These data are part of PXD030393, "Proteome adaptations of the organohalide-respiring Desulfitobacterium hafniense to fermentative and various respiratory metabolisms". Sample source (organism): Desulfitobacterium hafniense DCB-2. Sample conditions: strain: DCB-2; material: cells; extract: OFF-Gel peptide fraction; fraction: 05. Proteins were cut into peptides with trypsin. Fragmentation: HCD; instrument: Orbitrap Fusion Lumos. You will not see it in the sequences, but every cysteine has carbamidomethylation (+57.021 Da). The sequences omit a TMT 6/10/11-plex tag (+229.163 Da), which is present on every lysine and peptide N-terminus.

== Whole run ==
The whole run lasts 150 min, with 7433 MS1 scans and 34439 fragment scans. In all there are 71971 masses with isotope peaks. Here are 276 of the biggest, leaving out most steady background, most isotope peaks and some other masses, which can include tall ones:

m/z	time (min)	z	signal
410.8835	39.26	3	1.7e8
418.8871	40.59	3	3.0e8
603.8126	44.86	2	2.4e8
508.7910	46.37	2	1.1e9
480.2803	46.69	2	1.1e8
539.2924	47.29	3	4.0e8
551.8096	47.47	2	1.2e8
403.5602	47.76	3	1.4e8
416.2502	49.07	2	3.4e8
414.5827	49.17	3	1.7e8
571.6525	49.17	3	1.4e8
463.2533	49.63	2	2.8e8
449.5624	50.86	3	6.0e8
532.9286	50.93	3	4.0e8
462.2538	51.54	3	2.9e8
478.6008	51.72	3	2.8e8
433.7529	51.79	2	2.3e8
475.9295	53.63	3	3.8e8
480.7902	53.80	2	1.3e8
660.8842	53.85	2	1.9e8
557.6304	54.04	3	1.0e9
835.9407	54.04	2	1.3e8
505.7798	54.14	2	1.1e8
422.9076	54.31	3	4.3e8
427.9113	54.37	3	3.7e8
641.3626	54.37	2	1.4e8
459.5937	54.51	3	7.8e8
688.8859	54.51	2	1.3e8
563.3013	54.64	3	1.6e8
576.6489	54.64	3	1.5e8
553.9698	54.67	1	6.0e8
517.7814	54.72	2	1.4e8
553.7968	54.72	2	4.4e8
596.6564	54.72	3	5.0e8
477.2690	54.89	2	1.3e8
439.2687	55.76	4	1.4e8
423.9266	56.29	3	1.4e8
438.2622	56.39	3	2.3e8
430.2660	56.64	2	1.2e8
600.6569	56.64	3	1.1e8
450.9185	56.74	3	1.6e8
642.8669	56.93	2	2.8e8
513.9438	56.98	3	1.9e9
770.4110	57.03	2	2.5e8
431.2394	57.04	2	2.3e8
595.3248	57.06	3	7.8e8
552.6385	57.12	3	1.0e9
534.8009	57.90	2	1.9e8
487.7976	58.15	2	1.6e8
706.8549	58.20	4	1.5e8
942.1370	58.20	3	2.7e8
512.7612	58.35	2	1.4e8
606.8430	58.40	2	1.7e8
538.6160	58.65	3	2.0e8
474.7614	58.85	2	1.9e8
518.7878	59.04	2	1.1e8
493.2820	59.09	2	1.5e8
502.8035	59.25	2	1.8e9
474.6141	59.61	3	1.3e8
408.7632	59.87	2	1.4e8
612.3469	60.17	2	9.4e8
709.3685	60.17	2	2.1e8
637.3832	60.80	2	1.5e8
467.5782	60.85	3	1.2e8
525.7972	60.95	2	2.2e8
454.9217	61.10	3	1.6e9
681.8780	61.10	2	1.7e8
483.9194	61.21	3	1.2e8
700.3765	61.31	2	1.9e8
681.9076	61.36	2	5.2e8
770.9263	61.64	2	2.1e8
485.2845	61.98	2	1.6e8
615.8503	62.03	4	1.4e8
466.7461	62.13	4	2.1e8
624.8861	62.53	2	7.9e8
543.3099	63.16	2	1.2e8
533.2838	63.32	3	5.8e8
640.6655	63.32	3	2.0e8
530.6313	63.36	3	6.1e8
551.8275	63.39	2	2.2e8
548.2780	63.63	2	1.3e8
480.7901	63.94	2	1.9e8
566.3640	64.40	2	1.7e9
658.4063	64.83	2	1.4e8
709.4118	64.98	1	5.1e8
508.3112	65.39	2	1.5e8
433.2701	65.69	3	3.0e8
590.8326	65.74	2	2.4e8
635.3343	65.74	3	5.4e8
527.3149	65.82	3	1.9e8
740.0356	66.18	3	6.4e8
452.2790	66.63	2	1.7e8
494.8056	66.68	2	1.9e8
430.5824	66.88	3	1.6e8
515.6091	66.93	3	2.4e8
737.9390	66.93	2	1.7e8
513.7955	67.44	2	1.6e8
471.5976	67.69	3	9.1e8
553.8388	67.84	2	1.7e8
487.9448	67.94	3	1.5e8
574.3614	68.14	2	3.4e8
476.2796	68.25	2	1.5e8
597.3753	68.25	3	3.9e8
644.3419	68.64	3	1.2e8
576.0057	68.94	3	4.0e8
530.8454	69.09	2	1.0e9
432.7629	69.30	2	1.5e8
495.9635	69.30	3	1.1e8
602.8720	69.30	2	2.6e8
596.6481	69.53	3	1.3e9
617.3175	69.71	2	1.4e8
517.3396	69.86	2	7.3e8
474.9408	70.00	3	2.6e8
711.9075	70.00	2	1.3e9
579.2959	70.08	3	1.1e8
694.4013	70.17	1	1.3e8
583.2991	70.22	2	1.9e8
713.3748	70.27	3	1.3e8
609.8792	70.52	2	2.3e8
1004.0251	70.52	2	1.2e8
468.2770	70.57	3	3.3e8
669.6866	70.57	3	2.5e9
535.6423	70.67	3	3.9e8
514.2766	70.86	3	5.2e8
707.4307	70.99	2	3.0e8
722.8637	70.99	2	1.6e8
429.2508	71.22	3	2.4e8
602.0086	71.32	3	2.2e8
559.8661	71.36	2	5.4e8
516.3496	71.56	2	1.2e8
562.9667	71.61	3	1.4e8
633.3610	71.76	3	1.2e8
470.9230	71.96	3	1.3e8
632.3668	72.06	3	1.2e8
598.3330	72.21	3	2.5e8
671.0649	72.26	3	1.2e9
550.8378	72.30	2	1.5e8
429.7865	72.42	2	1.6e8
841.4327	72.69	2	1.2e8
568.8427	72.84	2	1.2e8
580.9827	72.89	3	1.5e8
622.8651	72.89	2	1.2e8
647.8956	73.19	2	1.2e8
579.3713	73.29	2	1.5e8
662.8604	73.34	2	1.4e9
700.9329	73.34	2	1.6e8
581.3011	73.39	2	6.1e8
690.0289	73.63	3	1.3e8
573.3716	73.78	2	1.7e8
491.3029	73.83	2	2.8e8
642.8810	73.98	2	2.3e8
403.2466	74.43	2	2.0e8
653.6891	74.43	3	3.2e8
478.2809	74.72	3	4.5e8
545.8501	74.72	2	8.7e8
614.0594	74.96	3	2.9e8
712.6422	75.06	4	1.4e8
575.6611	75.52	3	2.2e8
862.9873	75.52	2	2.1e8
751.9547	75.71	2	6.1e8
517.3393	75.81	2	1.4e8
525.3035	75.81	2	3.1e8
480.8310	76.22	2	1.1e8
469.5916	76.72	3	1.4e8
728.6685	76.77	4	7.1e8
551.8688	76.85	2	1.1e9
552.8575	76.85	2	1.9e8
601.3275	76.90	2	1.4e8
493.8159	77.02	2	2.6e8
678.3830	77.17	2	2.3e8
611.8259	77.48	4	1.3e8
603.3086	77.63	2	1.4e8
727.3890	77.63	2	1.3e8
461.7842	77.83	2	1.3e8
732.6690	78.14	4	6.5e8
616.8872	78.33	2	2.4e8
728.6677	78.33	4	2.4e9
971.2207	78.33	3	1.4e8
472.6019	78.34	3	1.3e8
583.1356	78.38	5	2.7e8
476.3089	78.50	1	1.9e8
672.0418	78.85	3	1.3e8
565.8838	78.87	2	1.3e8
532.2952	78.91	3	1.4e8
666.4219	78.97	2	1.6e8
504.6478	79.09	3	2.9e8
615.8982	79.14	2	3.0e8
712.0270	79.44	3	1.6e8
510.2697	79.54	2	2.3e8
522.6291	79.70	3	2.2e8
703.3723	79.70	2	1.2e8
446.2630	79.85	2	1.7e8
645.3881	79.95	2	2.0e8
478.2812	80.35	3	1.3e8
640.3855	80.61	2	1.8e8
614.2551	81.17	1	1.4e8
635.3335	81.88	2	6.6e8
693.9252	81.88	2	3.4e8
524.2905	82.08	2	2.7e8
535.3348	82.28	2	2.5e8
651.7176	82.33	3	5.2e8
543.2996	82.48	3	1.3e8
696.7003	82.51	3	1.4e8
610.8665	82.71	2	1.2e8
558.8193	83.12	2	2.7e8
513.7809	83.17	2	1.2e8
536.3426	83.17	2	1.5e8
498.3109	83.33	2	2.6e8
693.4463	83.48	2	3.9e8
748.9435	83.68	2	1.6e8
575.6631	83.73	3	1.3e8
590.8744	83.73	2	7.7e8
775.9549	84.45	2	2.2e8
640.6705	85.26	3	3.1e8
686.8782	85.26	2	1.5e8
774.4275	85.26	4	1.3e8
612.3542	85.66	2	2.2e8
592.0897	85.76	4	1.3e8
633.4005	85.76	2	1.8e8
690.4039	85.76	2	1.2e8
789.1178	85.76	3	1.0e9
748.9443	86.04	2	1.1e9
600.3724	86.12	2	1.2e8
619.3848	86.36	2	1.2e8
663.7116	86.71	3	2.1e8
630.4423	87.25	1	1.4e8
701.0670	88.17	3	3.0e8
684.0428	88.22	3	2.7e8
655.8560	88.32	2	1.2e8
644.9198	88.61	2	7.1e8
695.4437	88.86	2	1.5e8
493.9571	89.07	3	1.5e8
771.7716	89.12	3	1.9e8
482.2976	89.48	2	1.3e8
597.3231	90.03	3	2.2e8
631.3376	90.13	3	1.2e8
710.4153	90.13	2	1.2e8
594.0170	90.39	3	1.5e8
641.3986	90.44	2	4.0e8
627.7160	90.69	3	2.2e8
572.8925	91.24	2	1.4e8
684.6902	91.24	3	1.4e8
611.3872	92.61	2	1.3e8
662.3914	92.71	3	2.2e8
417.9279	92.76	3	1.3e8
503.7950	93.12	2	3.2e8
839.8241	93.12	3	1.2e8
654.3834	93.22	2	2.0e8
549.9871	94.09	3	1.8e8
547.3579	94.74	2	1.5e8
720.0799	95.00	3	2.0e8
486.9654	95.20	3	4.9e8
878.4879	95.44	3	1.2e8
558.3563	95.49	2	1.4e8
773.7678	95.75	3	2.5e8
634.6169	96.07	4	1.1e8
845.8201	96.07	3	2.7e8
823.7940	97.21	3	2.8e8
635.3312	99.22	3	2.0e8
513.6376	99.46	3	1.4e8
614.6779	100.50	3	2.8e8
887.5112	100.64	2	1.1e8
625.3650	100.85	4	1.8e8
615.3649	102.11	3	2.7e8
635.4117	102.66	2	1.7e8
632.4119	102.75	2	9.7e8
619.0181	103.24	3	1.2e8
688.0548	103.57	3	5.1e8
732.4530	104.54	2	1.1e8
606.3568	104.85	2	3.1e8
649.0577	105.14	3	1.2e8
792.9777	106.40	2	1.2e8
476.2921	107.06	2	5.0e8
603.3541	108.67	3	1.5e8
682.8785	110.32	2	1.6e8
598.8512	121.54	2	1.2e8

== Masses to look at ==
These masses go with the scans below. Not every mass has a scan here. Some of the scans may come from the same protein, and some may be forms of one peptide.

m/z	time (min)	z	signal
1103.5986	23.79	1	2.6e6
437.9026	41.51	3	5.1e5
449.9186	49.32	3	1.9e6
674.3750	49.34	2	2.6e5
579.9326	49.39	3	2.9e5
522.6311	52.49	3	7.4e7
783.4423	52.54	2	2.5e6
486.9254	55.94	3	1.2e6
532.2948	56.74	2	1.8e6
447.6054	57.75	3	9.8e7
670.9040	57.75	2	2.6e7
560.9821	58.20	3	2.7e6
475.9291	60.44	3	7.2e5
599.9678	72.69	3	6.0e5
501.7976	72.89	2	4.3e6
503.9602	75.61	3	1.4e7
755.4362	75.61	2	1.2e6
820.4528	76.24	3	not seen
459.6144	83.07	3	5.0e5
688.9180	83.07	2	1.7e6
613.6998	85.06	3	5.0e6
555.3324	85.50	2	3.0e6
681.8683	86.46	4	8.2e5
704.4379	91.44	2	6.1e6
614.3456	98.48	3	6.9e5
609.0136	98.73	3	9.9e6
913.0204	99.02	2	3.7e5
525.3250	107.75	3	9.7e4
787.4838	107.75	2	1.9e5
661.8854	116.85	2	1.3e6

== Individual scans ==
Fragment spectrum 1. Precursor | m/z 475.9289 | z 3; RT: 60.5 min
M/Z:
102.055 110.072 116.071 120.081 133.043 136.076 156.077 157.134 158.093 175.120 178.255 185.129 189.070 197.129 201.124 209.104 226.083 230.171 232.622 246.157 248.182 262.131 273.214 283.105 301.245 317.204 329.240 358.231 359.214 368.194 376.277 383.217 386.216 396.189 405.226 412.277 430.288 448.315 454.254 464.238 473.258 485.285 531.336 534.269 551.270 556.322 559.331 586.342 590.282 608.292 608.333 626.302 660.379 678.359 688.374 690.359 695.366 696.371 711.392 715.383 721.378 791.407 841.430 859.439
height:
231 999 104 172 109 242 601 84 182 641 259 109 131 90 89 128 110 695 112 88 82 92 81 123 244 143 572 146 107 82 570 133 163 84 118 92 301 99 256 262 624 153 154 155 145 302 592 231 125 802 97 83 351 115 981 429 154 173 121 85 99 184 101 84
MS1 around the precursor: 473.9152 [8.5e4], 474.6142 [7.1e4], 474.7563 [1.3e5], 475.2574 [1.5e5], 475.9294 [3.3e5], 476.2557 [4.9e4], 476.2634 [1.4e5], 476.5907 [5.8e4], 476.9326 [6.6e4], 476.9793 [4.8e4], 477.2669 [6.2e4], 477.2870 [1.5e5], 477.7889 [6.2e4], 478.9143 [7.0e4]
Putative IDs:
1. QDIQ[Deamidated]GSIAHAR (confidence 0.99)
Protein: Argininosuccinate lyase (argH, B8FWX3)
Labelled peaks:
110.072,immonium H
158.093,y1-NH3
175.120,y1
230.171,whole tag
246.157,y2
358.231,b1
383.217,y3
454.254,y4
473.258,b2
586.342,b3
711.392,y7
715.383,b4
841.430,b6-H2O
859.439,b6

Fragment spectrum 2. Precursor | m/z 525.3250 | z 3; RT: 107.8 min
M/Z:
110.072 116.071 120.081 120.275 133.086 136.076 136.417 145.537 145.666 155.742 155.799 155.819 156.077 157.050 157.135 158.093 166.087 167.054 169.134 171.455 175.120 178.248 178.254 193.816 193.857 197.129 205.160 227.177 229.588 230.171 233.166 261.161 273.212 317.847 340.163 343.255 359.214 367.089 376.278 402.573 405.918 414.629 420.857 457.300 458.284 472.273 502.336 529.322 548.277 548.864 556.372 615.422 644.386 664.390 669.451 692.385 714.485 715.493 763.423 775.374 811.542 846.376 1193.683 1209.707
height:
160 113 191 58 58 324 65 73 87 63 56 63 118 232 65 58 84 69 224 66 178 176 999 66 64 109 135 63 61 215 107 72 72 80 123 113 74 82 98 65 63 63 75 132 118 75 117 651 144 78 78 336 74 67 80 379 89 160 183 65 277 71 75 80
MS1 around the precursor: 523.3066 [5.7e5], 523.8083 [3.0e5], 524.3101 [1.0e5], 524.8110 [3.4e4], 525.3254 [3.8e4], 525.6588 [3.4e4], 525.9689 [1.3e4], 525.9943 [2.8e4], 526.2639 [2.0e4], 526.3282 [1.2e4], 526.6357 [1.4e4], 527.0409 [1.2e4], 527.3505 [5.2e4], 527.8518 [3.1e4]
Putative IDs:
1. EVAYAPVILTLR (confidence 0.99)
Protein: Uncharacterized protein (Dhaf_3409, B8FPJ5)
Labelled peaks:
136.076,immonium Y
158.093,y1-NH3
175.120,y1
230.171,whole tag
359.214,b1
458.284,b2
502.336,y4
529.322,b3
615.422,y5
664.390,a4
692.385,b4
714.485,y6
763.423,b5
811.542,y7

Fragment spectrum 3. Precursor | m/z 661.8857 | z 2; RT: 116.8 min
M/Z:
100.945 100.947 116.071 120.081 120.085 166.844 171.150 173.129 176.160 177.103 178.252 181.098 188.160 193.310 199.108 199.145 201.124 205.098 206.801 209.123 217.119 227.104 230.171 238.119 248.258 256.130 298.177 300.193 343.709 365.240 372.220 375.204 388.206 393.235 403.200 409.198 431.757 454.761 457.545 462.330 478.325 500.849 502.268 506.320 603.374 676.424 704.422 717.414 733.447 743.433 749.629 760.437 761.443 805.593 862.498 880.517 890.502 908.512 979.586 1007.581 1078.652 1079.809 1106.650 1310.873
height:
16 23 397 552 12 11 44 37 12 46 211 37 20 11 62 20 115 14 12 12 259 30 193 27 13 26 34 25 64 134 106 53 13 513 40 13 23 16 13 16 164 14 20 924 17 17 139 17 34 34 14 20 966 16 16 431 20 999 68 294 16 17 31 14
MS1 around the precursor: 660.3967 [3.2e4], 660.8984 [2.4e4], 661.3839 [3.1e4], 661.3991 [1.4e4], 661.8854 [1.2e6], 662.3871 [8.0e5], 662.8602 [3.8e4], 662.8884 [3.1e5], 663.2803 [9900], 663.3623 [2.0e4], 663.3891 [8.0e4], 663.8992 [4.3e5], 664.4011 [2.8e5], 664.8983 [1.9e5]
Putative IDs:
1. YIPTGFVVTP (confidence 0.99)
Protein: Phosphodiester glycosidase domain-containing protein (Dhaf_2779, B8FX84)
Labelled peaks:
116.071,y1
120.081,immonium F
171.150,internal VV-CO
173.129,internal VT-CO
177.103,internal GF-CO
199.108,y2-H2O
199.145,internal VV
201.124,internal VT
205.098,internal GF
217.119,y2
230.171,whole tag
238.119,internal PTG-H2O
256.130,internal PTG
298.177,y3-H2O
300.193,internal VVT
365.240,a1
393.235,b1
403.200,internal PTGF
478.325,a2
502.268,internal PTGFV
506.320,b2
603.374,b3
676.424,a4
704.422,b4
733.447,a5
743.433,b5-H2O
761.443,b5
880.517,a6
890.502,b6-H2O
908.512,b6
979.586,a7
1007.581,b7
1078.652,a8
1106.650,b8

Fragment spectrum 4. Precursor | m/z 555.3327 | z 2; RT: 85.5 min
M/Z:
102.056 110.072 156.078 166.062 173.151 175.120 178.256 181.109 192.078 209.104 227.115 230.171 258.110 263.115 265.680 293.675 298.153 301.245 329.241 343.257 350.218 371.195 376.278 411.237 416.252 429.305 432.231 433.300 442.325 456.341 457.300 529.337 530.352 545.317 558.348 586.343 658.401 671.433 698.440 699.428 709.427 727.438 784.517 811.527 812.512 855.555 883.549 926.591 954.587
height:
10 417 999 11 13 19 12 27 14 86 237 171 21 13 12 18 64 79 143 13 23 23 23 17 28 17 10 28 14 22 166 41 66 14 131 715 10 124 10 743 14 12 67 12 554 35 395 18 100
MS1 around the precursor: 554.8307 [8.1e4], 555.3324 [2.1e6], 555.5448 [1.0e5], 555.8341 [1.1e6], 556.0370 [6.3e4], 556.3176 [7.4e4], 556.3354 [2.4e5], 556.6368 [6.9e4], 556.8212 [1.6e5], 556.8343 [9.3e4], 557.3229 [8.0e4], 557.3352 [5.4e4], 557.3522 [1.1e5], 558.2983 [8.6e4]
Putative IDs:
1. VQELLAAH (confidence 0.99)
Protein: C_GCAxxG_C_C family protein (Dhaf_3143, B8G0A5)
Labelled peaks:
102.056,immonium E
110.072,immonium H
156.078,y1
209.104,y2-H2O
227.115,y2
230.171,whole tag
258.110,internal QE
298.153,y3
301.245,a1
329.241,b1
371.195,internal QEL
411.237,y4
429.305,a2
457.300,b2
558.348,a3
586.343,b3
671.433,a4
699.428,b4
784.517,a5
812.512,b5
855.555,a6
883.549,b6
926.591,a7
954.587,b7

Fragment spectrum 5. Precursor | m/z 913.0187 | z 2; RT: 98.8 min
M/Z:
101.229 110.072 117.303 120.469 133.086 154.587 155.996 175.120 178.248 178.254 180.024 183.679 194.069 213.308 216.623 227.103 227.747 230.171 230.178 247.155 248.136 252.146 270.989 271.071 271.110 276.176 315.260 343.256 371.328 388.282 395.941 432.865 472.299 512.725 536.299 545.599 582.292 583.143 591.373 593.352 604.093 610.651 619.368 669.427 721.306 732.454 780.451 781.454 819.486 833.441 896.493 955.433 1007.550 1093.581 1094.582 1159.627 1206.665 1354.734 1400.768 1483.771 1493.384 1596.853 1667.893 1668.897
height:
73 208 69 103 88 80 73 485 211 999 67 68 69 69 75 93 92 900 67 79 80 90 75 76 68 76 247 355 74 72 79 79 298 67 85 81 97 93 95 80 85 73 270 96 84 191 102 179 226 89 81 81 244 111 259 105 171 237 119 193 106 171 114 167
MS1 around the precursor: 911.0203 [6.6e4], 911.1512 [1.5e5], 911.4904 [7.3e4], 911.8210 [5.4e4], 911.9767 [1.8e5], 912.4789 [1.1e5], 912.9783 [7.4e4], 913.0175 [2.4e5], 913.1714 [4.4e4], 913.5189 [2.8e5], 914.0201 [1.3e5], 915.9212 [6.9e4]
Putative IDs:
1. IEFLSPENLQIHR (confidence 0.99)
Protein: Uncharacterized protein (Dhaf_3409, B8FPJ5)
Labelled peaks:
110.072,immonium H
175.120,y1
230.171,whole tag
315.260,a1
343.256,b1
472.299,b2
536.299,y4-NH3
582.292,internal PENLQ
591.373,a3
619.368,b3
732.454,b4
780.451,y6
819.486,b5
1093.581,y9
1159.627,b8
1206.665,y10
1400.768,b10

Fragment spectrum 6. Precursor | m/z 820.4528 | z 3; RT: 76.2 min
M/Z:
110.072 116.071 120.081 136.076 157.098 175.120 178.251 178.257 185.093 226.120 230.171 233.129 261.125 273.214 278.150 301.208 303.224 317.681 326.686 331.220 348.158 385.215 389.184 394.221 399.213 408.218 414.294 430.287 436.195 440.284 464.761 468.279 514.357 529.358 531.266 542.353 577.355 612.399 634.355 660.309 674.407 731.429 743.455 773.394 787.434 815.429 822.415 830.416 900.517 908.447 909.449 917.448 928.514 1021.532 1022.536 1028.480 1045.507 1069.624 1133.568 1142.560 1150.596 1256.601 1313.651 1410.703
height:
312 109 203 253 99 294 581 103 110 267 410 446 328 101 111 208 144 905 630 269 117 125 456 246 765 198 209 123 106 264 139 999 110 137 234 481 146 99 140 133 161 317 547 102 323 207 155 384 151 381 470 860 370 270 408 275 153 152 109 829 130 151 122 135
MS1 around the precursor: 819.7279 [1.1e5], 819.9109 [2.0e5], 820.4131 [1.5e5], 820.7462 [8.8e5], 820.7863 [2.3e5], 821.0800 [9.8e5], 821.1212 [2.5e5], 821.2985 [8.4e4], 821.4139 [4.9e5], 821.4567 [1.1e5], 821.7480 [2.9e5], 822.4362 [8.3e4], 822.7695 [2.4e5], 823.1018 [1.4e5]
Putative IDs:
1. TVVVDPGHGSPDPGAIGPGGSK (confidence 0.85)
Protein: Cell wall hydrolase/autolysin (Dhaf_2324, B8FTC1)
Labelled peaks:
110.072,immonium H
230.171,whole tag
303.224,a1
331.220,b1
430.287,b2
529.358,b3
577.355,y4
674.407,y5
731.429,y6
743.455,b5
773.394,y15-NH3 2+
1069.624,y10

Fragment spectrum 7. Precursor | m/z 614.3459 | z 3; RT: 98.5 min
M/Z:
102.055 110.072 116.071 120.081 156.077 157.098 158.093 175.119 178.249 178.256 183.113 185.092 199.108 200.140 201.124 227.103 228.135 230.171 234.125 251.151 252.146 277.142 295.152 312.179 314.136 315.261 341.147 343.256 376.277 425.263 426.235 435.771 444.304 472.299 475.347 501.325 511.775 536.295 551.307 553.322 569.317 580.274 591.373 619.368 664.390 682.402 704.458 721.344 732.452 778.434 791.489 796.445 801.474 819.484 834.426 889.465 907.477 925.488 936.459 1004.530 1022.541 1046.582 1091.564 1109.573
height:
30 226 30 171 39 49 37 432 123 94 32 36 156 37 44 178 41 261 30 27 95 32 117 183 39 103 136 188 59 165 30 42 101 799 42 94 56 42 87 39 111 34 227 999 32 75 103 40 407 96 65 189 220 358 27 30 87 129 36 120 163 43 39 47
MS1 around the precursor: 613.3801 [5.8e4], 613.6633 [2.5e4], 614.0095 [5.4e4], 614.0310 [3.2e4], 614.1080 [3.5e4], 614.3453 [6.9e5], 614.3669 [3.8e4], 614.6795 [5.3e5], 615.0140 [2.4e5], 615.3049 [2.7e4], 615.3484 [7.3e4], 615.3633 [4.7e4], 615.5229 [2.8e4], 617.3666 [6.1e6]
Putative IDs: unknown

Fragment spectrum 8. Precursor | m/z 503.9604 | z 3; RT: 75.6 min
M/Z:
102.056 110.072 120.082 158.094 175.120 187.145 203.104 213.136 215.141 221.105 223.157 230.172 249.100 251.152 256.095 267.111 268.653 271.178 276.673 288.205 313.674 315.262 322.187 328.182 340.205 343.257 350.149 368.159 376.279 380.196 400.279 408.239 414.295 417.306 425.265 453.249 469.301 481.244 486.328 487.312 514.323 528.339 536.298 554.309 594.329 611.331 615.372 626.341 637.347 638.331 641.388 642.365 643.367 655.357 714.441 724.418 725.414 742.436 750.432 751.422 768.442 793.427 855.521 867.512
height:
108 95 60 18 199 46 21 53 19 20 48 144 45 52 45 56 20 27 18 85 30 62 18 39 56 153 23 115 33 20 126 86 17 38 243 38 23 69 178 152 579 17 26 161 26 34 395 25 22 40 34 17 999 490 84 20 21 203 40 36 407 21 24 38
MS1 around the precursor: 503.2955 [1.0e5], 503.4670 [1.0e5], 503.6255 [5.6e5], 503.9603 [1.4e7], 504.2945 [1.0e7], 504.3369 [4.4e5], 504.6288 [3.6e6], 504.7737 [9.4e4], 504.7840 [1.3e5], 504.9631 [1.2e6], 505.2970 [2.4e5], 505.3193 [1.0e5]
Putative IDs:
1. IGNEVLTEHIR (confidence 0.99)
Protein: Uncharacterized protein (Dhaf_3409, B8FPJ5)
Labelled peaks:
102.056,immonium E
110.072,immonium H
158.094,y1-NH3
175.120,y1
187.145,internal LT-CO
213.136,y3 2+
215.141,internal LT
223.157,internal HI-CO
230.172,whole tag
249.100,internal EH-H2O
251.152,internal HI
267.111,internal EH
268.653,y4-H2O 2+
271.178,y2-NH3
288.205,y2
315.262,a1
328.182,y5 2+
343.257,b1
350.149,internal TEH-H2O
368.159,internal TEH
380.196,internal EHI
400.279,b2
408.239,y3-NH3
425.265,y3
481.244,internal LTEH
486.328,a3
514.323,b3
536.298,y4-H2O
554.309,y4
615.372,a4
626.341,b4-NH3
637.347,y5-H2O
638.331,y5-NH3
643.367,b4
655.357,y5
714.441,a5
724.418,b5-H2O
725.414,b5-NH3
742.436,b5
750.432,y6-H2O
751.422,y6-NH3
768.442,y6
855.521,b6
867.512,y7

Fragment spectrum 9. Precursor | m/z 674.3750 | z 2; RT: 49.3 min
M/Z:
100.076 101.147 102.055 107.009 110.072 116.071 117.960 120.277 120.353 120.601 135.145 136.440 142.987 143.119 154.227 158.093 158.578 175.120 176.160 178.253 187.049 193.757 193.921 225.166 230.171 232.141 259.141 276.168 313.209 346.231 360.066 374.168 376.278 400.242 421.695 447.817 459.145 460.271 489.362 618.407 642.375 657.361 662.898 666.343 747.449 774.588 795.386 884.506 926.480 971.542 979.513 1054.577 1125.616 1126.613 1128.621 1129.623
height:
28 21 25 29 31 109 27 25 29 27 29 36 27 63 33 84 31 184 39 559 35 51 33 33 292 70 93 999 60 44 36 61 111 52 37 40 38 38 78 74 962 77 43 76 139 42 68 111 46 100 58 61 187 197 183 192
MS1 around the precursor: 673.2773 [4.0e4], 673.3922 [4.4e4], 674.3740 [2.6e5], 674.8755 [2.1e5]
Putative IDs:
1. M[Oxidation]SHEELK (confidence 0.90)
Protein: Flagellar biosynthetic protein FlhB (flhB, B8FTQ2)
Labelled peaks:
102.055,immonium E
110.072,immonium H
230.171,whole tag
376.278,y1
400.242,b2-CH4SO
489.362,y2
618.407,y3
642.375,precursor-CH4SO 2+
666.343,b4-CH4SO
747.449,y4
795.386,b5-CH4SO
884.506,y5
971.542,y6

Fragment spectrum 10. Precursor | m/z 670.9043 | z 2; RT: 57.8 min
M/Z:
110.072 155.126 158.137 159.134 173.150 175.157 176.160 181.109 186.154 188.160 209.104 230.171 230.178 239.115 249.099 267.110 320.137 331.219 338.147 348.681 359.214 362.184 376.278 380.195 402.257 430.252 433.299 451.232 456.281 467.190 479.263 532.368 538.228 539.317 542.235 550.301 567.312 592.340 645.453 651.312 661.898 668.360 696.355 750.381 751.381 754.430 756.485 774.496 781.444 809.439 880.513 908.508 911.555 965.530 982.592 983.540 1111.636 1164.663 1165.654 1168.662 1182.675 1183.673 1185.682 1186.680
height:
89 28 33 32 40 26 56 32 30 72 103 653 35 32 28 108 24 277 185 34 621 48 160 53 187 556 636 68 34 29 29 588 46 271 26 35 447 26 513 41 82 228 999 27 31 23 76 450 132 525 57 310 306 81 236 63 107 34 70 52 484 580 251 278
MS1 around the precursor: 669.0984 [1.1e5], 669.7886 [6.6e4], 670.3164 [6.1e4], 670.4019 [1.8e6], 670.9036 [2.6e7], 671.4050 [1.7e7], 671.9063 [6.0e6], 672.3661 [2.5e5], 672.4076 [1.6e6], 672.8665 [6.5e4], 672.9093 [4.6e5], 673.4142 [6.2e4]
Putative IDs:
1. EAHEIVGK (confidence 0.99)
Protein: Argininosuccinate lyase (argH, B8FWX3)
Labelled peaks:
110.072,immonium H
181.109,internal AH-CO
209.104,internal AH
230.171,whole tag
239.115,internal HE-CO
249.099,internal HE-H2O
267.110,internal HE
320.137,internal AHE-H2O
331.219,a1
338.147,internal AHE
348.681,b4 2+
359.214,b1
362.184,internal HEI-H2O
376.278,y1
380.195,internal HEI
402.257,a2
430.252,b2
433.299,y2
451.232,internal AHEI
456.281,y6 2+
479.263,internal HEIV
532.368,y3
539.317,a3
567.312,b3
645.453,y4
661.898,precursor-H2O 2+
668.360,a4
696.355,b4
756.485,y5-H2O
774.496,y5
781.444,a5
809.439,b5
880.513,a6
908.508,b6
911.555,y6
965.530,b7
982.592,y7

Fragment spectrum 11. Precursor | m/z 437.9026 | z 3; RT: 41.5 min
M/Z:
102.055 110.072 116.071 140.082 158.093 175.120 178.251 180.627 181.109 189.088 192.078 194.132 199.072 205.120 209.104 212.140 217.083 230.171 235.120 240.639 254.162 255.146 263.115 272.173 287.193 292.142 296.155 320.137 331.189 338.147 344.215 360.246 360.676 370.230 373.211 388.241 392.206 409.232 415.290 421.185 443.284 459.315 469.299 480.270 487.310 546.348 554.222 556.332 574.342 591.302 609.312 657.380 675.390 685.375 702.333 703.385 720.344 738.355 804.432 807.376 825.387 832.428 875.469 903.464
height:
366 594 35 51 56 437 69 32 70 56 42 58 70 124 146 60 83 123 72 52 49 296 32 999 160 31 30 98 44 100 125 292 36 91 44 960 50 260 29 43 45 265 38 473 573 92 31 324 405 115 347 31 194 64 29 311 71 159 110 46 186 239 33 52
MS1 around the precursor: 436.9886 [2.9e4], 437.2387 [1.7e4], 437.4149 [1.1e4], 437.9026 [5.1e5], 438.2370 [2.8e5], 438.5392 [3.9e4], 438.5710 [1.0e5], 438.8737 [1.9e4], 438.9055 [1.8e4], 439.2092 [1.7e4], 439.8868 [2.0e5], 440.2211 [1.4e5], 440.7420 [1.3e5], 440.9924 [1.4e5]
Putative IDs:
1. GTVSEQ[Deamidated]AHPR (confidence 0.99)
Protein: C_GCAxxG_C_C family protein (Dhaf_3143, B8G0A5)
Labelled peaks:
102.055,immonium E
110.072,immonium H
158.093,y1-NH3
175.120,y1
181.109,internal AH-CO
189.088,internal SE-CO
199.072,internal SE-H2O
205.120,y3 2+
209.104,internal AH
217.083,internal SE
230.171,whole tag
235.120,internal HP
240.639,y4 2+
254.162,y2-H2O
255.146,y2-NH3
272.173,y2
287.193,b1
338.147,internal Q[Deamidated]AH
360.246,a2
360.676,y6-H2O 2+
370.230,b2-H2O
388.241,b2
392.206,y3-NH3
409.232,y3
459.315,a3
469.299,b3-H2O
480.270,y4
487.310,b3
546.348,a4
556.332,b4-H2O
574.342,b4
609.312,y5
675.390,a5
685.375,b5-H2O
703.385,b5
720.344,y6-H2O
738.355,y6
804.432,a6
807.376,y7-H2O
825.387,y7
832.428,b6
875.469,a7
903.464,b7

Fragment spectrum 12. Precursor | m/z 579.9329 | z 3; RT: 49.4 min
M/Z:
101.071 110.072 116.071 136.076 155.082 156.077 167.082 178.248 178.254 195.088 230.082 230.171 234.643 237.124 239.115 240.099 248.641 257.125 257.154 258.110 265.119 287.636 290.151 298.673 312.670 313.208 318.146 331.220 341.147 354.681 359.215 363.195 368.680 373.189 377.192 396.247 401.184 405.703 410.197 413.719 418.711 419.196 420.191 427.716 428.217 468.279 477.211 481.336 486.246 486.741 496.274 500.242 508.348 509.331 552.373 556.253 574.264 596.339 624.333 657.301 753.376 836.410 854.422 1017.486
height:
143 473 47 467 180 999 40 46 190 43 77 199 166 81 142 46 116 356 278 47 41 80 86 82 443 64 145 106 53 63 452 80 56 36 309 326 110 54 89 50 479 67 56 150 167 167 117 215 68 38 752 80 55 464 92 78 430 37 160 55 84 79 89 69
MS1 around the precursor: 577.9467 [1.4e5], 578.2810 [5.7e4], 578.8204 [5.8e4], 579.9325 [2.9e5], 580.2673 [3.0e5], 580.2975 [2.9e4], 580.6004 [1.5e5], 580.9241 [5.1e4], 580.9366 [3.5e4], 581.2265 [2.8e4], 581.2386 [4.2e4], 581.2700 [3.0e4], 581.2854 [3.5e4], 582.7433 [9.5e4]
Putative IDs:
1. EHQETYM[Oxidation]PGYTH (confidence 0.99)
Protein: Argininosuccinate lyase (argH, B8FWX3)
Labelled peaks:
101.071,immonium Q
110.072,immonium H
136.076,immonium Y
155.082,internal PG
156.077,y1
230.171,whole tag
237.124,internal TY-CO
239.115,y2-H2O
240.099,internal QE-H2O
248.641,b2 2+
257.125,y2
258.110,internal QE
265.119,internal TY
287.636,y5 2+
312.670,b3 2+
318.146,internal PGY
331.220,a1
359.215,b1
368.680,b4-NH3 2+
377.192,b4 2+
418.711,b5-H2O 2+
419.196,internal PGYT
420.191,y3
427.716,b5 2+
468.279,a2
477.211,y4
496.274,b2
500.242,b6-H2O 2+
556.253,y5-H2O
574.264,y5
596.339,a3
624.333,b3
657.301,y6-CH4SO
753.376,b4
836.410,b5-H2O
854.422,b5
1017.486,b6

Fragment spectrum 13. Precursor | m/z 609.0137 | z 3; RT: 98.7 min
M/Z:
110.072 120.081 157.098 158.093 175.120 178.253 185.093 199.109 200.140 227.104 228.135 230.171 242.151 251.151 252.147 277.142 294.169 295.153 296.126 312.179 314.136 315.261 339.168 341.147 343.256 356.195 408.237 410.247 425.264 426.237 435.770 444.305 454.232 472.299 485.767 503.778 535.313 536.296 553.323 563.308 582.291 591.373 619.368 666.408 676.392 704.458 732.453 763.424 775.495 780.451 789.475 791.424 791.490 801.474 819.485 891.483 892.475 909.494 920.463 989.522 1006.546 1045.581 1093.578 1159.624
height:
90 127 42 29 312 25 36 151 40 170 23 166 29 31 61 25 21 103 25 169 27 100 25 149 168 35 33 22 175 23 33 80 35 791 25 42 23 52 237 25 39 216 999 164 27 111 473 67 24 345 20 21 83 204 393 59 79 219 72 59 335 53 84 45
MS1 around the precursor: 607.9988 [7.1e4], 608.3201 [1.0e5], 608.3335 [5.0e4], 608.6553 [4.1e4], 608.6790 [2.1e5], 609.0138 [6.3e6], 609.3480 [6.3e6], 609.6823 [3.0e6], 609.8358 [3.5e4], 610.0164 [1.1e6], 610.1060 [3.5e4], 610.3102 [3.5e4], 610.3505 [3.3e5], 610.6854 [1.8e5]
Same neutral mass as scan 5, at another charge and at about the same time. Shared peaks include that scan's b2, b3, b4, b5, b8, y1, y6 and y9.
Putative IDs:
1. IEFLSPENLQIHR (confidence 0.99)
Protein: Uncharacterized protein (Dhaf_3409, B8FPJ5)
Labelled peaks:
110.072,immonium H
120.081,immonium F
157.098,internal SP-CO
158.093,y1-NH3
175.120,y1
185.093,internal SP
199.109,internal PE-CO
200.140,internal NL-CO
227.104,internal PE
228.135,internal NL
230.171,whole tag
242.151,internal LQ
251.151,internal IH
294.169,y2-H2O
295.153,y2-NH3
296.126,internal SPE-H2O
312.179,y2
314.136,internal SPE
315.261,a1
341.147,internal PEN
343.256,b1
356.195,internal NLQ
408.237,y3-NH3
425.264,y3
444.305,a2
454.232,internal PENL
472.299,b2
503.778,y8 2+
535.313,y4-H2O
536.296,y4-NH3
553.323,y4
582.291,internal PENLQ
591.373,a3
619.368,b3
666.408,y5
704.458,a4
732.453,b4
763.424,y6-NH3
780.451,y6
791.490,a5
801.474,b5-H2O
819.485,b5
891.483,y7-H2O
892.475,y7-NH3
909.494,y7
989.522,y8-NH3
1006.546,y8
1045.581,b7
1093.578,y9
1159.624,b8

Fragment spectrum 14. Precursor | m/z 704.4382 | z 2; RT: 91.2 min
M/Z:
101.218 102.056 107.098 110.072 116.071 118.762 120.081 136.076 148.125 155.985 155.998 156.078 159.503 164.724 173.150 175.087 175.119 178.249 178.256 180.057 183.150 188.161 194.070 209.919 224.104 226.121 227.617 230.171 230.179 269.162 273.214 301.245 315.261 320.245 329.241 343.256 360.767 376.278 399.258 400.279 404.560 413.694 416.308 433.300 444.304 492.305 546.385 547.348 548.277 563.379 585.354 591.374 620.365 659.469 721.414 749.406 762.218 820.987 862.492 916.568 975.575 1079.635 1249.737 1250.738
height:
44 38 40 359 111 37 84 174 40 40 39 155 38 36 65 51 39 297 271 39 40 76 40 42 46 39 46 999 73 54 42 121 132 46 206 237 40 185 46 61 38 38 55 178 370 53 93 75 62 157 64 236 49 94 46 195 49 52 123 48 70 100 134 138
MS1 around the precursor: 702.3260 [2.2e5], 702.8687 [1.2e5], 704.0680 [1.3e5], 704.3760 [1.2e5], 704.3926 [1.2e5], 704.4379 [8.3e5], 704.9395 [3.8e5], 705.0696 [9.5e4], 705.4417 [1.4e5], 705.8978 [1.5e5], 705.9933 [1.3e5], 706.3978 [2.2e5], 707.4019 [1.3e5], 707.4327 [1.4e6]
Putative IDs:
1. VYQELIGK (confidence 0.99)
Protein: Histidinol-phosphate aminotransferase (hisC, B8FP20)
Labelled peaks:
102.056,immonium E
136.076,immonium Y
230.171,whole tag
301.245,a1
329.241,b1
376.278,y1
433.300,y2
492.305,b2
546.385,y3
620.365,b3
659.469,y4
721.414,a4
749.406,b4
862.492,b5
916.568,y6
975.575,b6
1079.635,y7

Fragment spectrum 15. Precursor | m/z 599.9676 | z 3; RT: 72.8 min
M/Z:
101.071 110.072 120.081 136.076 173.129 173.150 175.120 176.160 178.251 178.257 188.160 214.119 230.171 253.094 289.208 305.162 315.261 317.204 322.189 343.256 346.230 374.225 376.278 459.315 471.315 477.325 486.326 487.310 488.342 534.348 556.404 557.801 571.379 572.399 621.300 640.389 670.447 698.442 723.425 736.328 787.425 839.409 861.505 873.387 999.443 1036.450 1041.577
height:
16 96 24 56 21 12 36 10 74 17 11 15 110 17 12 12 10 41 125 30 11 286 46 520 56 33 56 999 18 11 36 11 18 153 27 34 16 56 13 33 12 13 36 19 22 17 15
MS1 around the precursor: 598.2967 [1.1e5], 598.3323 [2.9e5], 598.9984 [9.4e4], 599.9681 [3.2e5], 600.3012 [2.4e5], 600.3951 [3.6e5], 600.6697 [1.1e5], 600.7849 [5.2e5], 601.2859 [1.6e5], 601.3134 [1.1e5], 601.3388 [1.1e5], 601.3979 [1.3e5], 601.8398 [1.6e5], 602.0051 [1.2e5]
Putative IDs:
1. LQQVYHDM[Oxidation]TDFR (confidence 0.99)
Protein: Radical SAM domain protein (Dhaf_0021, B8FXY5)
Labelled peaks:
101.071,immonium Q
110.072,immonium H
120.081,immonium F
136.076,immonium Y
175.120,y1
230.171,whole tag
305.162,y2-NH3
315.261,a1
322.189,y2
343.256,b1
471.315,b2
571.379,a3
621.300,y5-CH4SO
670.447,a4
698.442,b4
736.328,y6-CH4SO
861.505,b5
873.387,y7-CH4SO
1036.450,y8-CH4SO

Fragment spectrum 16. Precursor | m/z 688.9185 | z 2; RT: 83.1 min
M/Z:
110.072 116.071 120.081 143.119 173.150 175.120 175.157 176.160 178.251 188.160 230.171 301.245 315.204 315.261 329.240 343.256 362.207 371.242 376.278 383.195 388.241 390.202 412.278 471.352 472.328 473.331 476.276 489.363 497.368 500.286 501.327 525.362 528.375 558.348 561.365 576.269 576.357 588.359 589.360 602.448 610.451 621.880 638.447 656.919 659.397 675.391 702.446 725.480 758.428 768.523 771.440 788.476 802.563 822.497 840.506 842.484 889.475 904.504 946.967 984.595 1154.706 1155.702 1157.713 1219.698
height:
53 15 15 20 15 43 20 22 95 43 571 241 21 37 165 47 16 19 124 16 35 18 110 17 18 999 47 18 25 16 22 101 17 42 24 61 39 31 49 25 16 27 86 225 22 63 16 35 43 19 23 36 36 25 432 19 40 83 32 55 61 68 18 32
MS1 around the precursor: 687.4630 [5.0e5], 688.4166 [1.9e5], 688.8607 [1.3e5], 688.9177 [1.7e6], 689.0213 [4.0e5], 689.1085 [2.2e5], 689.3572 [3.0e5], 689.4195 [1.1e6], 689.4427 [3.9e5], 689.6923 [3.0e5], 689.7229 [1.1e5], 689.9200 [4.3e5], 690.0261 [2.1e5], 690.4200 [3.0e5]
Putative IDs:
1. VM[Oxidation]LISDPK (confidence 0.99)
Protein: Phosphodiester glycosidase domain-containing protein (Dhaf_2779, B8FX84)
Labelled peaks:
230.171,whole tag
301.245,a1
329.240,b1
376.278,y1
412.278,b2-CH4SO
473.331,y2
476.276,b2
525.362,b3-CH4SO
561.365,a3
588.359,y3
589.360,b3
638.447,b4-CH4SO
656.919,precursor-CH4SO 2+
675.391,y4
702.446,b4
725.480,b5-CH4SO
788.476,y5
840.506,b6-CH4SO
904.504,b6
984.595,y7-CH4SO

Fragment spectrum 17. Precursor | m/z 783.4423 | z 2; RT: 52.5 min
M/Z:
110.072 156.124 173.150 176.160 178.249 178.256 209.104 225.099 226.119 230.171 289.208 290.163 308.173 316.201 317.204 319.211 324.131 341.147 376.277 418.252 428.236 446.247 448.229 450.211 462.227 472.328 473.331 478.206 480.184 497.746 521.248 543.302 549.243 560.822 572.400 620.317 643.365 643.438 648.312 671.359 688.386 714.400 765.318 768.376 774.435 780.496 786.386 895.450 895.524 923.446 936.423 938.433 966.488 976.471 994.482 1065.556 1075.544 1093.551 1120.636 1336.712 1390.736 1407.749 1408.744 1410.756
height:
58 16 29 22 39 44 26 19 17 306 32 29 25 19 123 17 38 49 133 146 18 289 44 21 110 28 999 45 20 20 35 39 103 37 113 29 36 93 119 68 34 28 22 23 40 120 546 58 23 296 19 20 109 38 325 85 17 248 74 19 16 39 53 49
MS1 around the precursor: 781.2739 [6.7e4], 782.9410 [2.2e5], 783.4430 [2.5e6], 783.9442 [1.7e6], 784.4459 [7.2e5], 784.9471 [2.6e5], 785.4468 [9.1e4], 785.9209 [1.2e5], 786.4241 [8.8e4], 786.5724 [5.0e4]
Putative IDs:
1. SEPQDHAVPK (confidence 0.99)
Protein: Lipopolysaccharide assembly protein A domain-containing protein (Dhaf_4434, B8FVN7)
Labelled peaks:
110.072,immonium H
209.104,internal HA
226.119,internal PQ
230.171,whole tag
289.208,a1
308.173,internal HAV
317.204,b1
324.131,internal DHA
341.147,internal PQD
376.277,y1
418.252,a2
428.236,b2-H2O
446.247,b2
462.227,b6 2+
473.331,y2
478.206,internal PQDH
497.746,b7 2+
543.302,b3
549.243,internal PQDHA
560.822,y8 2+
572.400,y3
643.365,a4
643.438,y4
648.312,internal PQDHAV
671.359,b4
768.376,b5-H2O
774.435,precursor-H2O 2+
780.496,y5
786.386,b5
895.450,a6
895.524,y6
923.446,b6
966.488,a7
976.471,b7-H2O
994.482,b7
1065.556,a8
1075.544,b8-H2O
1093.551,b8
1120.636,y8

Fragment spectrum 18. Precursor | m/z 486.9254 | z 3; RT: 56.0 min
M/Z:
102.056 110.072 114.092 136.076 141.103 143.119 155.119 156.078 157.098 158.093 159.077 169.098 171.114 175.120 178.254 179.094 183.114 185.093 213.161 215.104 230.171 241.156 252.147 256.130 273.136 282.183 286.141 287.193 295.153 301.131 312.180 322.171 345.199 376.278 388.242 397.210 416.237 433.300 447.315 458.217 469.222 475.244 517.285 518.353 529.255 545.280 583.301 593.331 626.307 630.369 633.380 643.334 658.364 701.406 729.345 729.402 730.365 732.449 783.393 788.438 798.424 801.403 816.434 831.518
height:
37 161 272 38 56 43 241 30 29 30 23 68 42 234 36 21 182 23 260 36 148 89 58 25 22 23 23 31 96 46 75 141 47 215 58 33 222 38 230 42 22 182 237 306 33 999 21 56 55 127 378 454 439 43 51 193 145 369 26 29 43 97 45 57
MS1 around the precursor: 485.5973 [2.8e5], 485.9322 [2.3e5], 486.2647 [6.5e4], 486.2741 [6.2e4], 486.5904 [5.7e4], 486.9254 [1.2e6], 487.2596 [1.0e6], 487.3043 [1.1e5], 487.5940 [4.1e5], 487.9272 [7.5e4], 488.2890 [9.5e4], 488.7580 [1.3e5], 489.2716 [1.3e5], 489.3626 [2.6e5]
Putative IDs:
1. GEEIASPAYHR (confidence 0.99)
Protein: Radical SAM domain protein (Dhaf_0021, B8FXY5)
Labelled peaks:
102.056,immonium E
110.072,immonium H
136.076,immonium Y
141.103,internal PA-CO
157.098,internal SP-CO
158.093,y1-NH3
159.077,internal AS
169.098,internal PA
175.120,y1
185.093,internal SP
230.171,whole tag
256.130,internal ASP
273.136,internal YH-CO
287.193,b1
295.153,y2-NH3
301.131,internal YH
312.180,y2
322.171,y5 2+
388.242,a2
416.237,b2
458.217,y3-NH3
469.222,internal PAYH
475.244,y3
517.285,a3
529.255,y4-NH3
545.280,b3
626.307,y5-NH3
630.369,a4
643.334,y5
658.364,b4
701.406,a5
729.402,b5
730.365,y6
783.393,y7-H2O
788.438,a6
798.424,b6-H2O
801.403,y7
816.434,b6

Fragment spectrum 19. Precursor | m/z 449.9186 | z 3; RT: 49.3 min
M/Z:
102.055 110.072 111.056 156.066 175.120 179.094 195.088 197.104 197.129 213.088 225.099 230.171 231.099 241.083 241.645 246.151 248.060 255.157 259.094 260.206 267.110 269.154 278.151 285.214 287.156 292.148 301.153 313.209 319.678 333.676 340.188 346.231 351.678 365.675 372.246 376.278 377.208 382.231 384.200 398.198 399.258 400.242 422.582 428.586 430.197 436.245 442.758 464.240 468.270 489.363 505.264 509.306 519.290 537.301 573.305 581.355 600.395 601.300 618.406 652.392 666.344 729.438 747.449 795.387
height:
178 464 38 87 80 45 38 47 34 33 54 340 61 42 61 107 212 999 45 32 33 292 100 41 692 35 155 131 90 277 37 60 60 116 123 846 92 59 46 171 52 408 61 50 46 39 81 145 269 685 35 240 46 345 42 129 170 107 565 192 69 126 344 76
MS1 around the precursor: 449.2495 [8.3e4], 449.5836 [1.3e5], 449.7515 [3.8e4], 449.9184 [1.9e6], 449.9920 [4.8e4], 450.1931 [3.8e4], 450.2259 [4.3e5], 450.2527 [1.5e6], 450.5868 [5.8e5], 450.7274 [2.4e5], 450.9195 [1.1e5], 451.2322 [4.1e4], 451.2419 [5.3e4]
The same neutral mass as scan 9, at another charge and at about the same time. Recurring here: that scan's y1, y2, y3 and y4.
Putative IDs:
1. M[Oxidation]SHEELK (confidence 0.99)
Protein: Flagellar biosynthetic protein FlhB (flhB, B8FTQ2)
Labelled peaks:
102.055,immonium E
110.072,immonium H
230.171,whole tag
292.148,b3-H2O 2+
301.153,b3 2+
365.675,b4 2+
376.278,y1
377.208,b1
400.242,b2-CH4SO
428.586,precursor-CH4SO 3+
430.197,b5 2+
436.245,a2
442.758,y5 2+
464.240,b2
489.363,y2
537.301,b3-CH4SO
573.305,a3
600.395,y3-H2O
601.300,b3
618.406,y3
666.344,b4-CH4SO
729.438,y4-H2O
747.449,y4
795.387,b5-CH4SO

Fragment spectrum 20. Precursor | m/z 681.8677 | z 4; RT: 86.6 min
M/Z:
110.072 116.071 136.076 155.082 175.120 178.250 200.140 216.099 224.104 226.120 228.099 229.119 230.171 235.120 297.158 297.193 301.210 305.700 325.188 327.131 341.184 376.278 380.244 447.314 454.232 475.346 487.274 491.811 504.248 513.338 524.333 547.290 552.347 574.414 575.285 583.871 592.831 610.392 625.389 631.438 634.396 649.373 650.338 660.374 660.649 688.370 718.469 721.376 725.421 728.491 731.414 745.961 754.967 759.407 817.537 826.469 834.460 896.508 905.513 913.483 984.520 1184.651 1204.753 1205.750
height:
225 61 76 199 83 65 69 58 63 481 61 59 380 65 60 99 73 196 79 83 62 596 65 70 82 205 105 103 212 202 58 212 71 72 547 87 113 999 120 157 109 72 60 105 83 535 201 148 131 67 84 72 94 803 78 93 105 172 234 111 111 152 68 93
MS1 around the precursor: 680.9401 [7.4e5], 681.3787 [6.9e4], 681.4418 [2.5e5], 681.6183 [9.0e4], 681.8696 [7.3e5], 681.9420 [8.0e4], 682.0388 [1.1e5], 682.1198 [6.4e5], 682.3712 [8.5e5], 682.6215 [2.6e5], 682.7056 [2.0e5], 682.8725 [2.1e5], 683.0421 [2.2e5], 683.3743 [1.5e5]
Putative IDs:
1. CNAIAPGAVETNIGSTITDPHK (confidence 0.99)
Protein: Short-chain dehydrogenase/reductase SDR (Dhaf_2647, B8FW61)
Labelled peaks:
110.072,immonium H
155.082,internal PG
216.099,internal TN
226.120,internal APG
229.119,internal VE
230.171,whole tag
235.120,internal PH
297.158,internal APGA
305.700,y3 2+
325.188,internal PGAV
376.278,y1
454.232,internal PGAVE
504.248,b2
513.338,y2
547.290,a3
575.285,b3
592.831,y9 2+
610.392,y3
649.373,y10 2+
660.374,a4
688.370,b4
725.421,y4
731.414,a5
759.407,b5
826.469,y5
913.483,b7
984.520,b8
1184.651,y9
Probably mixed in: AADYALIM[Oxidation]AQHNNAEVEIIHVR/4 at m/z 681.61, with y1 175.120, b3 487.274, y4 524.333, b4 650.338, b5 721.376, b6 834.460

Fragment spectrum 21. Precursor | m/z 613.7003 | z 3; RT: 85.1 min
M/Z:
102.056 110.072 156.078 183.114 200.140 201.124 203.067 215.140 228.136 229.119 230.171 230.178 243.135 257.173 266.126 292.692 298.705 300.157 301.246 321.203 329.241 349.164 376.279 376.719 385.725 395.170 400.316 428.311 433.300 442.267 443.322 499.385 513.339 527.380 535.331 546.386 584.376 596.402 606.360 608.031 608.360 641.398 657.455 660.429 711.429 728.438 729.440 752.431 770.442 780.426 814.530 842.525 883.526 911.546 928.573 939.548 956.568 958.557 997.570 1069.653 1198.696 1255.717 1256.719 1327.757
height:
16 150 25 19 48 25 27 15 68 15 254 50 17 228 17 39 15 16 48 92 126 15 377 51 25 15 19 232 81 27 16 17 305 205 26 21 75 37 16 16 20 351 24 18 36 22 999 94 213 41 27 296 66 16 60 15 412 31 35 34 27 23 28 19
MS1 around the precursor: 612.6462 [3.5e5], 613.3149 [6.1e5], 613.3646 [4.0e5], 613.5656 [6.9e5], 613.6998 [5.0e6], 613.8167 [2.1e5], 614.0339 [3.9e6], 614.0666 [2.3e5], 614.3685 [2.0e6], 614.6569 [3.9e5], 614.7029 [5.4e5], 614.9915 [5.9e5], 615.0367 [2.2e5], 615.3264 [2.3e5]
Putative IDs:
1. VVVSDLNLEGAHK (confidence 0.99)
Protein: Short-chain dehydrogenase/reductase SDR (Dhaf_2647, B8FW61)
Labelled peaks:
102.056,immonium E
110.072,immonium H
200.140,internal LN-CO
201.124,internal DL-CO
203.067,internal SD
215.140,internal LE-CO
228.136,internal LN
229.119,internal DL
230.171,whole tag
243.135,internal LE
257.173,y2 2+
266.126,internal GAH
292.692,y3 2+
300.157,internal LEG
301.246,a1
321.203,y4 2+
329.241,b1
376.279,y1
376.719,y5-H2O 2+
385.725,y5 2+
395.170,internal EGAH
400.316,a2
428.311,b2
442.267,y6 2+
499.385,a3
513.339,y2
527.380,b3
584.376,y3
596.402,b4-H2O
608.031,precursor-NH3 3+
608.360,precursor-NH3 3+ isotope
641.398,y4
711.429,b5-H2O
729.440,b5
752.431,y5-H2O
770.442,y5
814.530,a6
842.525,b6
883.526,y6
928.573,a7
939.548,b7-NH3
956.568,b7
997.570,y7
1069.653,b8
1198.696,b9
1255.717,b10
1256.719,b10 isotope

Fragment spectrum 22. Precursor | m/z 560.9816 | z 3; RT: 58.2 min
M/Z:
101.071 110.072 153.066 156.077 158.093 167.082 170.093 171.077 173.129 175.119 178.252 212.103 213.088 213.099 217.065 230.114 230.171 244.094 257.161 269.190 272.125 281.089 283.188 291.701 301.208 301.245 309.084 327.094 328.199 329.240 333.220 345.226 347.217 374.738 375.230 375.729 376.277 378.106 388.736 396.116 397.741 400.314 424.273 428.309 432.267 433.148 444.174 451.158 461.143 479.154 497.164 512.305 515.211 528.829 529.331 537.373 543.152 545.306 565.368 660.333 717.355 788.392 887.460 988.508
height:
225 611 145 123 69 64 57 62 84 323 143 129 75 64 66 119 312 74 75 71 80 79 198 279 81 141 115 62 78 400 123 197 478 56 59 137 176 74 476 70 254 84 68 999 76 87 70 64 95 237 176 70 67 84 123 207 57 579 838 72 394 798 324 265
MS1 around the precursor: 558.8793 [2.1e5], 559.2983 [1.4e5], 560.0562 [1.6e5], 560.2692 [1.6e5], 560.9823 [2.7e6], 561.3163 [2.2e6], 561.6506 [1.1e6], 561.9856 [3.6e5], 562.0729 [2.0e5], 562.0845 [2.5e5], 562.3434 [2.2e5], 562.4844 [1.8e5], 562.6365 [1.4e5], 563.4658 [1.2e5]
Putative IDs:
1. VVHQTVAGDAEAVR (confidence 0.99)
Protein: TRAP transporter solute receptor, TAXI family (Dhaf_0619, B8FV39)
Labelled peaks:
101.071,immonium Q
110.072,immonium H
158.093,y1-NH3
175.119,y1
212.103,internal QT-H2O
230.114,internal QT
230.171,whole tag
244.094,internal AGD
257.161,y2-NH3
272.125,internal AEA
283.188,b3 2+
301.245,a1
328.199,y3-NH3
329.240,b1
345.226,y3
347.217,b4 2+
388.736,b5-H2O 2+
397.741,b5 2+
400.314,a2
428.309,b2
537.373,a3
545.306,y5
565.368,b3
660.333,y6
717.355,y7
788.392,y8
887.460,y9
988.508,y10

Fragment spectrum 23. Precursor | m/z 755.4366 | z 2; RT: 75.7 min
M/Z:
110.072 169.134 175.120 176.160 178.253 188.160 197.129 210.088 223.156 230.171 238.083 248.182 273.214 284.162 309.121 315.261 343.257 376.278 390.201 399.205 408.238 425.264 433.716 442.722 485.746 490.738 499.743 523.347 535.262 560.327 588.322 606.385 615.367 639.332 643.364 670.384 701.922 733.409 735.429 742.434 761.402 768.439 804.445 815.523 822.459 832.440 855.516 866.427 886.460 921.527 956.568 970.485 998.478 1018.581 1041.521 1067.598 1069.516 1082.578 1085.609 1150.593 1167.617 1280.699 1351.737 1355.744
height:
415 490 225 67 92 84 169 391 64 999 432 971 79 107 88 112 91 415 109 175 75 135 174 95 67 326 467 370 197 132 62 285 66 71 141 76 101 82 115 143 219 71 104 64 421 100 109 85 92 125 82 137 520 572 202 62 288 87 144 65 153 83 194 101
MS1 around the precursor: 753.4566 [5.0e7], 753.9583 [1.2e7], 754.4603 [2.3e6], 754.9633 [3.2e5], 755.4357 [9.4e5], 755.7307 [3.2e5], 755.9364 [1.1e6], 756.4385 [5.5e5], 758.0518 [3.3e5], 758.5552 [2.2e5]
The same neutral mass as scan 8, in a different charge state and at about the same time. Recurring here: scan 8's b1, b4, b5, b6, y1, y3 and y6.
Putative IDs:
1. IGNEVLTEHIR (confidence 0.99)
Protein: Uncharacterized protein (Dhaf_3409, B8FPJ5)
Labelled peaks:
110.072,immonium H
175.120,y1
230.171,whole tag
315.261,a1
343.257,b1
408.238,y3-NH3
425.264,y3
615.367,a4
643.364,b4
742.434,b5
768.439,y6
855.516,b6
956.568,b7
1067.598,b8-H2O
1085.609,b8
1150.593,y10-NH3
1167.617,y10

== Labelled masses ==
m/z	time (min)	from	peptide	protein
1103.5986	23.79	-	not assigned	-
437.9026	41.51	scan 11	GTVSEQ[Deamidated]AHPR	C_GCAxxG_C_C family protein (B8G0A5)
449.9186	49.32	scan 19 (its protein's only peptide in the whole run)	M[Oxidation]SHEELK	flhB (rests on one peptide)
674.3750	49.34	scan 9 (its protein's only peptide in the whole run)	M[Oxidation]SHEELK	flhB (rests on one peptide)
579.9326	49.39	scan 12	EHQETYM[Oxidation]PGYTH	argH
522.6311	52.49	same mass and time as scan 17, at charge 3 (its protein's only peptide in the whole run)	SEPQDHAVPK	Lipopolysaccharide assembly protein A domain-containing protein (B8FVN7) (rests on one peptide)
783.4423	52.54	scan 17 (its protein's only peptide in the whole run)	SEPQDHAVPK	Lipopolysaccharide assembly protein A domain-containing protein (B8FVN7) (rests on one peptide)
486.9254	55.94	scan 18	GEEIASPAYHR	Radical SAM domain protein (B8FXY5)
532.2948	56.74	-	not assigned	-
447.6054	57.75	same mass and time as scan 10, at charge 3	EAHEIVGK	argH
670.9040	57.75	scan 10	EAHEIVGK	argH
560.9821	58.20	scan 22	VVHQTVAGDAEAVR	TRAP transporter solute receptor, TAXI family (B8FV39)
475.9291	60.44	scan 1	QDIQ[Deamidated]GSIAHAR	argH
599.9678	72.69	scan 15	LQQVYHDM[Oxidation]TDFR	Radical SAM domain protein (B8FXY5)
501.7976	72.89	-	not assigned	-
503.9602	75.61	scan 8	IGNEVLTEHIR	Uncharacterized protein (B8FPJ5)
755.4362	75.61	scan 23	IGNEVLTEHIR	Uncharacterized protein (B8FPJ5)
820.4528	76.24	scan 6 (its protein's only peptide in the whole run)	TVVVDPGHGSPDPGAIGPGGSK	Cell wall hydrolase/autolysin (B8FTC1) (rests on one peptide)
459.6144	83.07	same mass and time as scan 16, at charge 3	VM[Oxidation]LISDPK	Phosphodiester glycosidase domain-containing protein (B8FX84)
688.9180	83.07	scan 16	VM[Oxidation]LISDPK	Phosphodiester glycosidase domain-containing protein (B8FX84)
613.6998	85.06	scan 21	VVVSDLNLEGAHK	Short-chain dehydrogenase/reductase SDR (B8FW61)
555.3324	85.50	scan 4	VQELLAAH	C_GCAxxG_C_C family protein (B8G0A5)
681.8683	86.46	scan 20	CNAIAPGAVETNIGSTITDPHK	Short-chain dehydrogenase/reductase SDR (B8FW61)
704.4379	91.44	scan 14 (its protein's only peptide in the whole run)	VYQELIGK	hisC (rests on one peptide)
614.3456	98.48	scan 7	not assigned	-
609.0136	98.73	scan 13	IEFLSPENLQIHR	Uncharacterized protein (B8FPJ5)
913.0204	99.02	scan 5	IEFLSPENLQIHR	Uncharacterized protein (B8FPJ5)
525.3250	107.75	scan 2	EVAYAPVILTLR	Uncharacterized protein (B8FPJ5)
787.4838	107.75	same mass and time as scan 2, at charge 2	EVAYAPVILTLR	Uncharacterized protein (B8FPJ5)
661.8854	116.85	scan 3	YIPTGFVVTP	Phosphodiester glycosidase domain-containing protein (B8FX84)

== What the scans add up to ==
- Scans 1, 10 and 12: 3 peptides of Argininosuccinate lyase (argH, B8FWX3). These scans cover residues 32-42, 144-155 and 382-389 of its 461 residues.
- Scans 2, 5, 8, 13 and 23: 3 peptides of Uncharacterized protein (Dhaf_3409, B8FPJ5). These scans cover residues 5-15, 85-96 and 115-127 of its 153 residues.
- Scans 3 and 16: 2 peptides of Phosphodiester glycosidase domain-containing protein (Dhaf_2779, B8FX84). These scans cover residues 111-118 and 313-322 of its 322 residues.
- Scans 4 and 11: 2 peptides of C_GCAxxG_C_C family protein (Dhaf_3143, B8G0A5). These scans cover residues 72-81 and 131-138 of its 149 residues.
- Scans 15 and 18: 2 peptides of Radical SAM domain protein (Dhaf_0021, B8FXY5). These scans cover residues 129-151 of its 445 residues.
- Scans 20 and 21: 2 peptides of Short-chain dehydrogenase/reductase SDR (Dhaf_2647, B8FW61). These scans cover residues 32-44 and 180-201 of its 252 residues.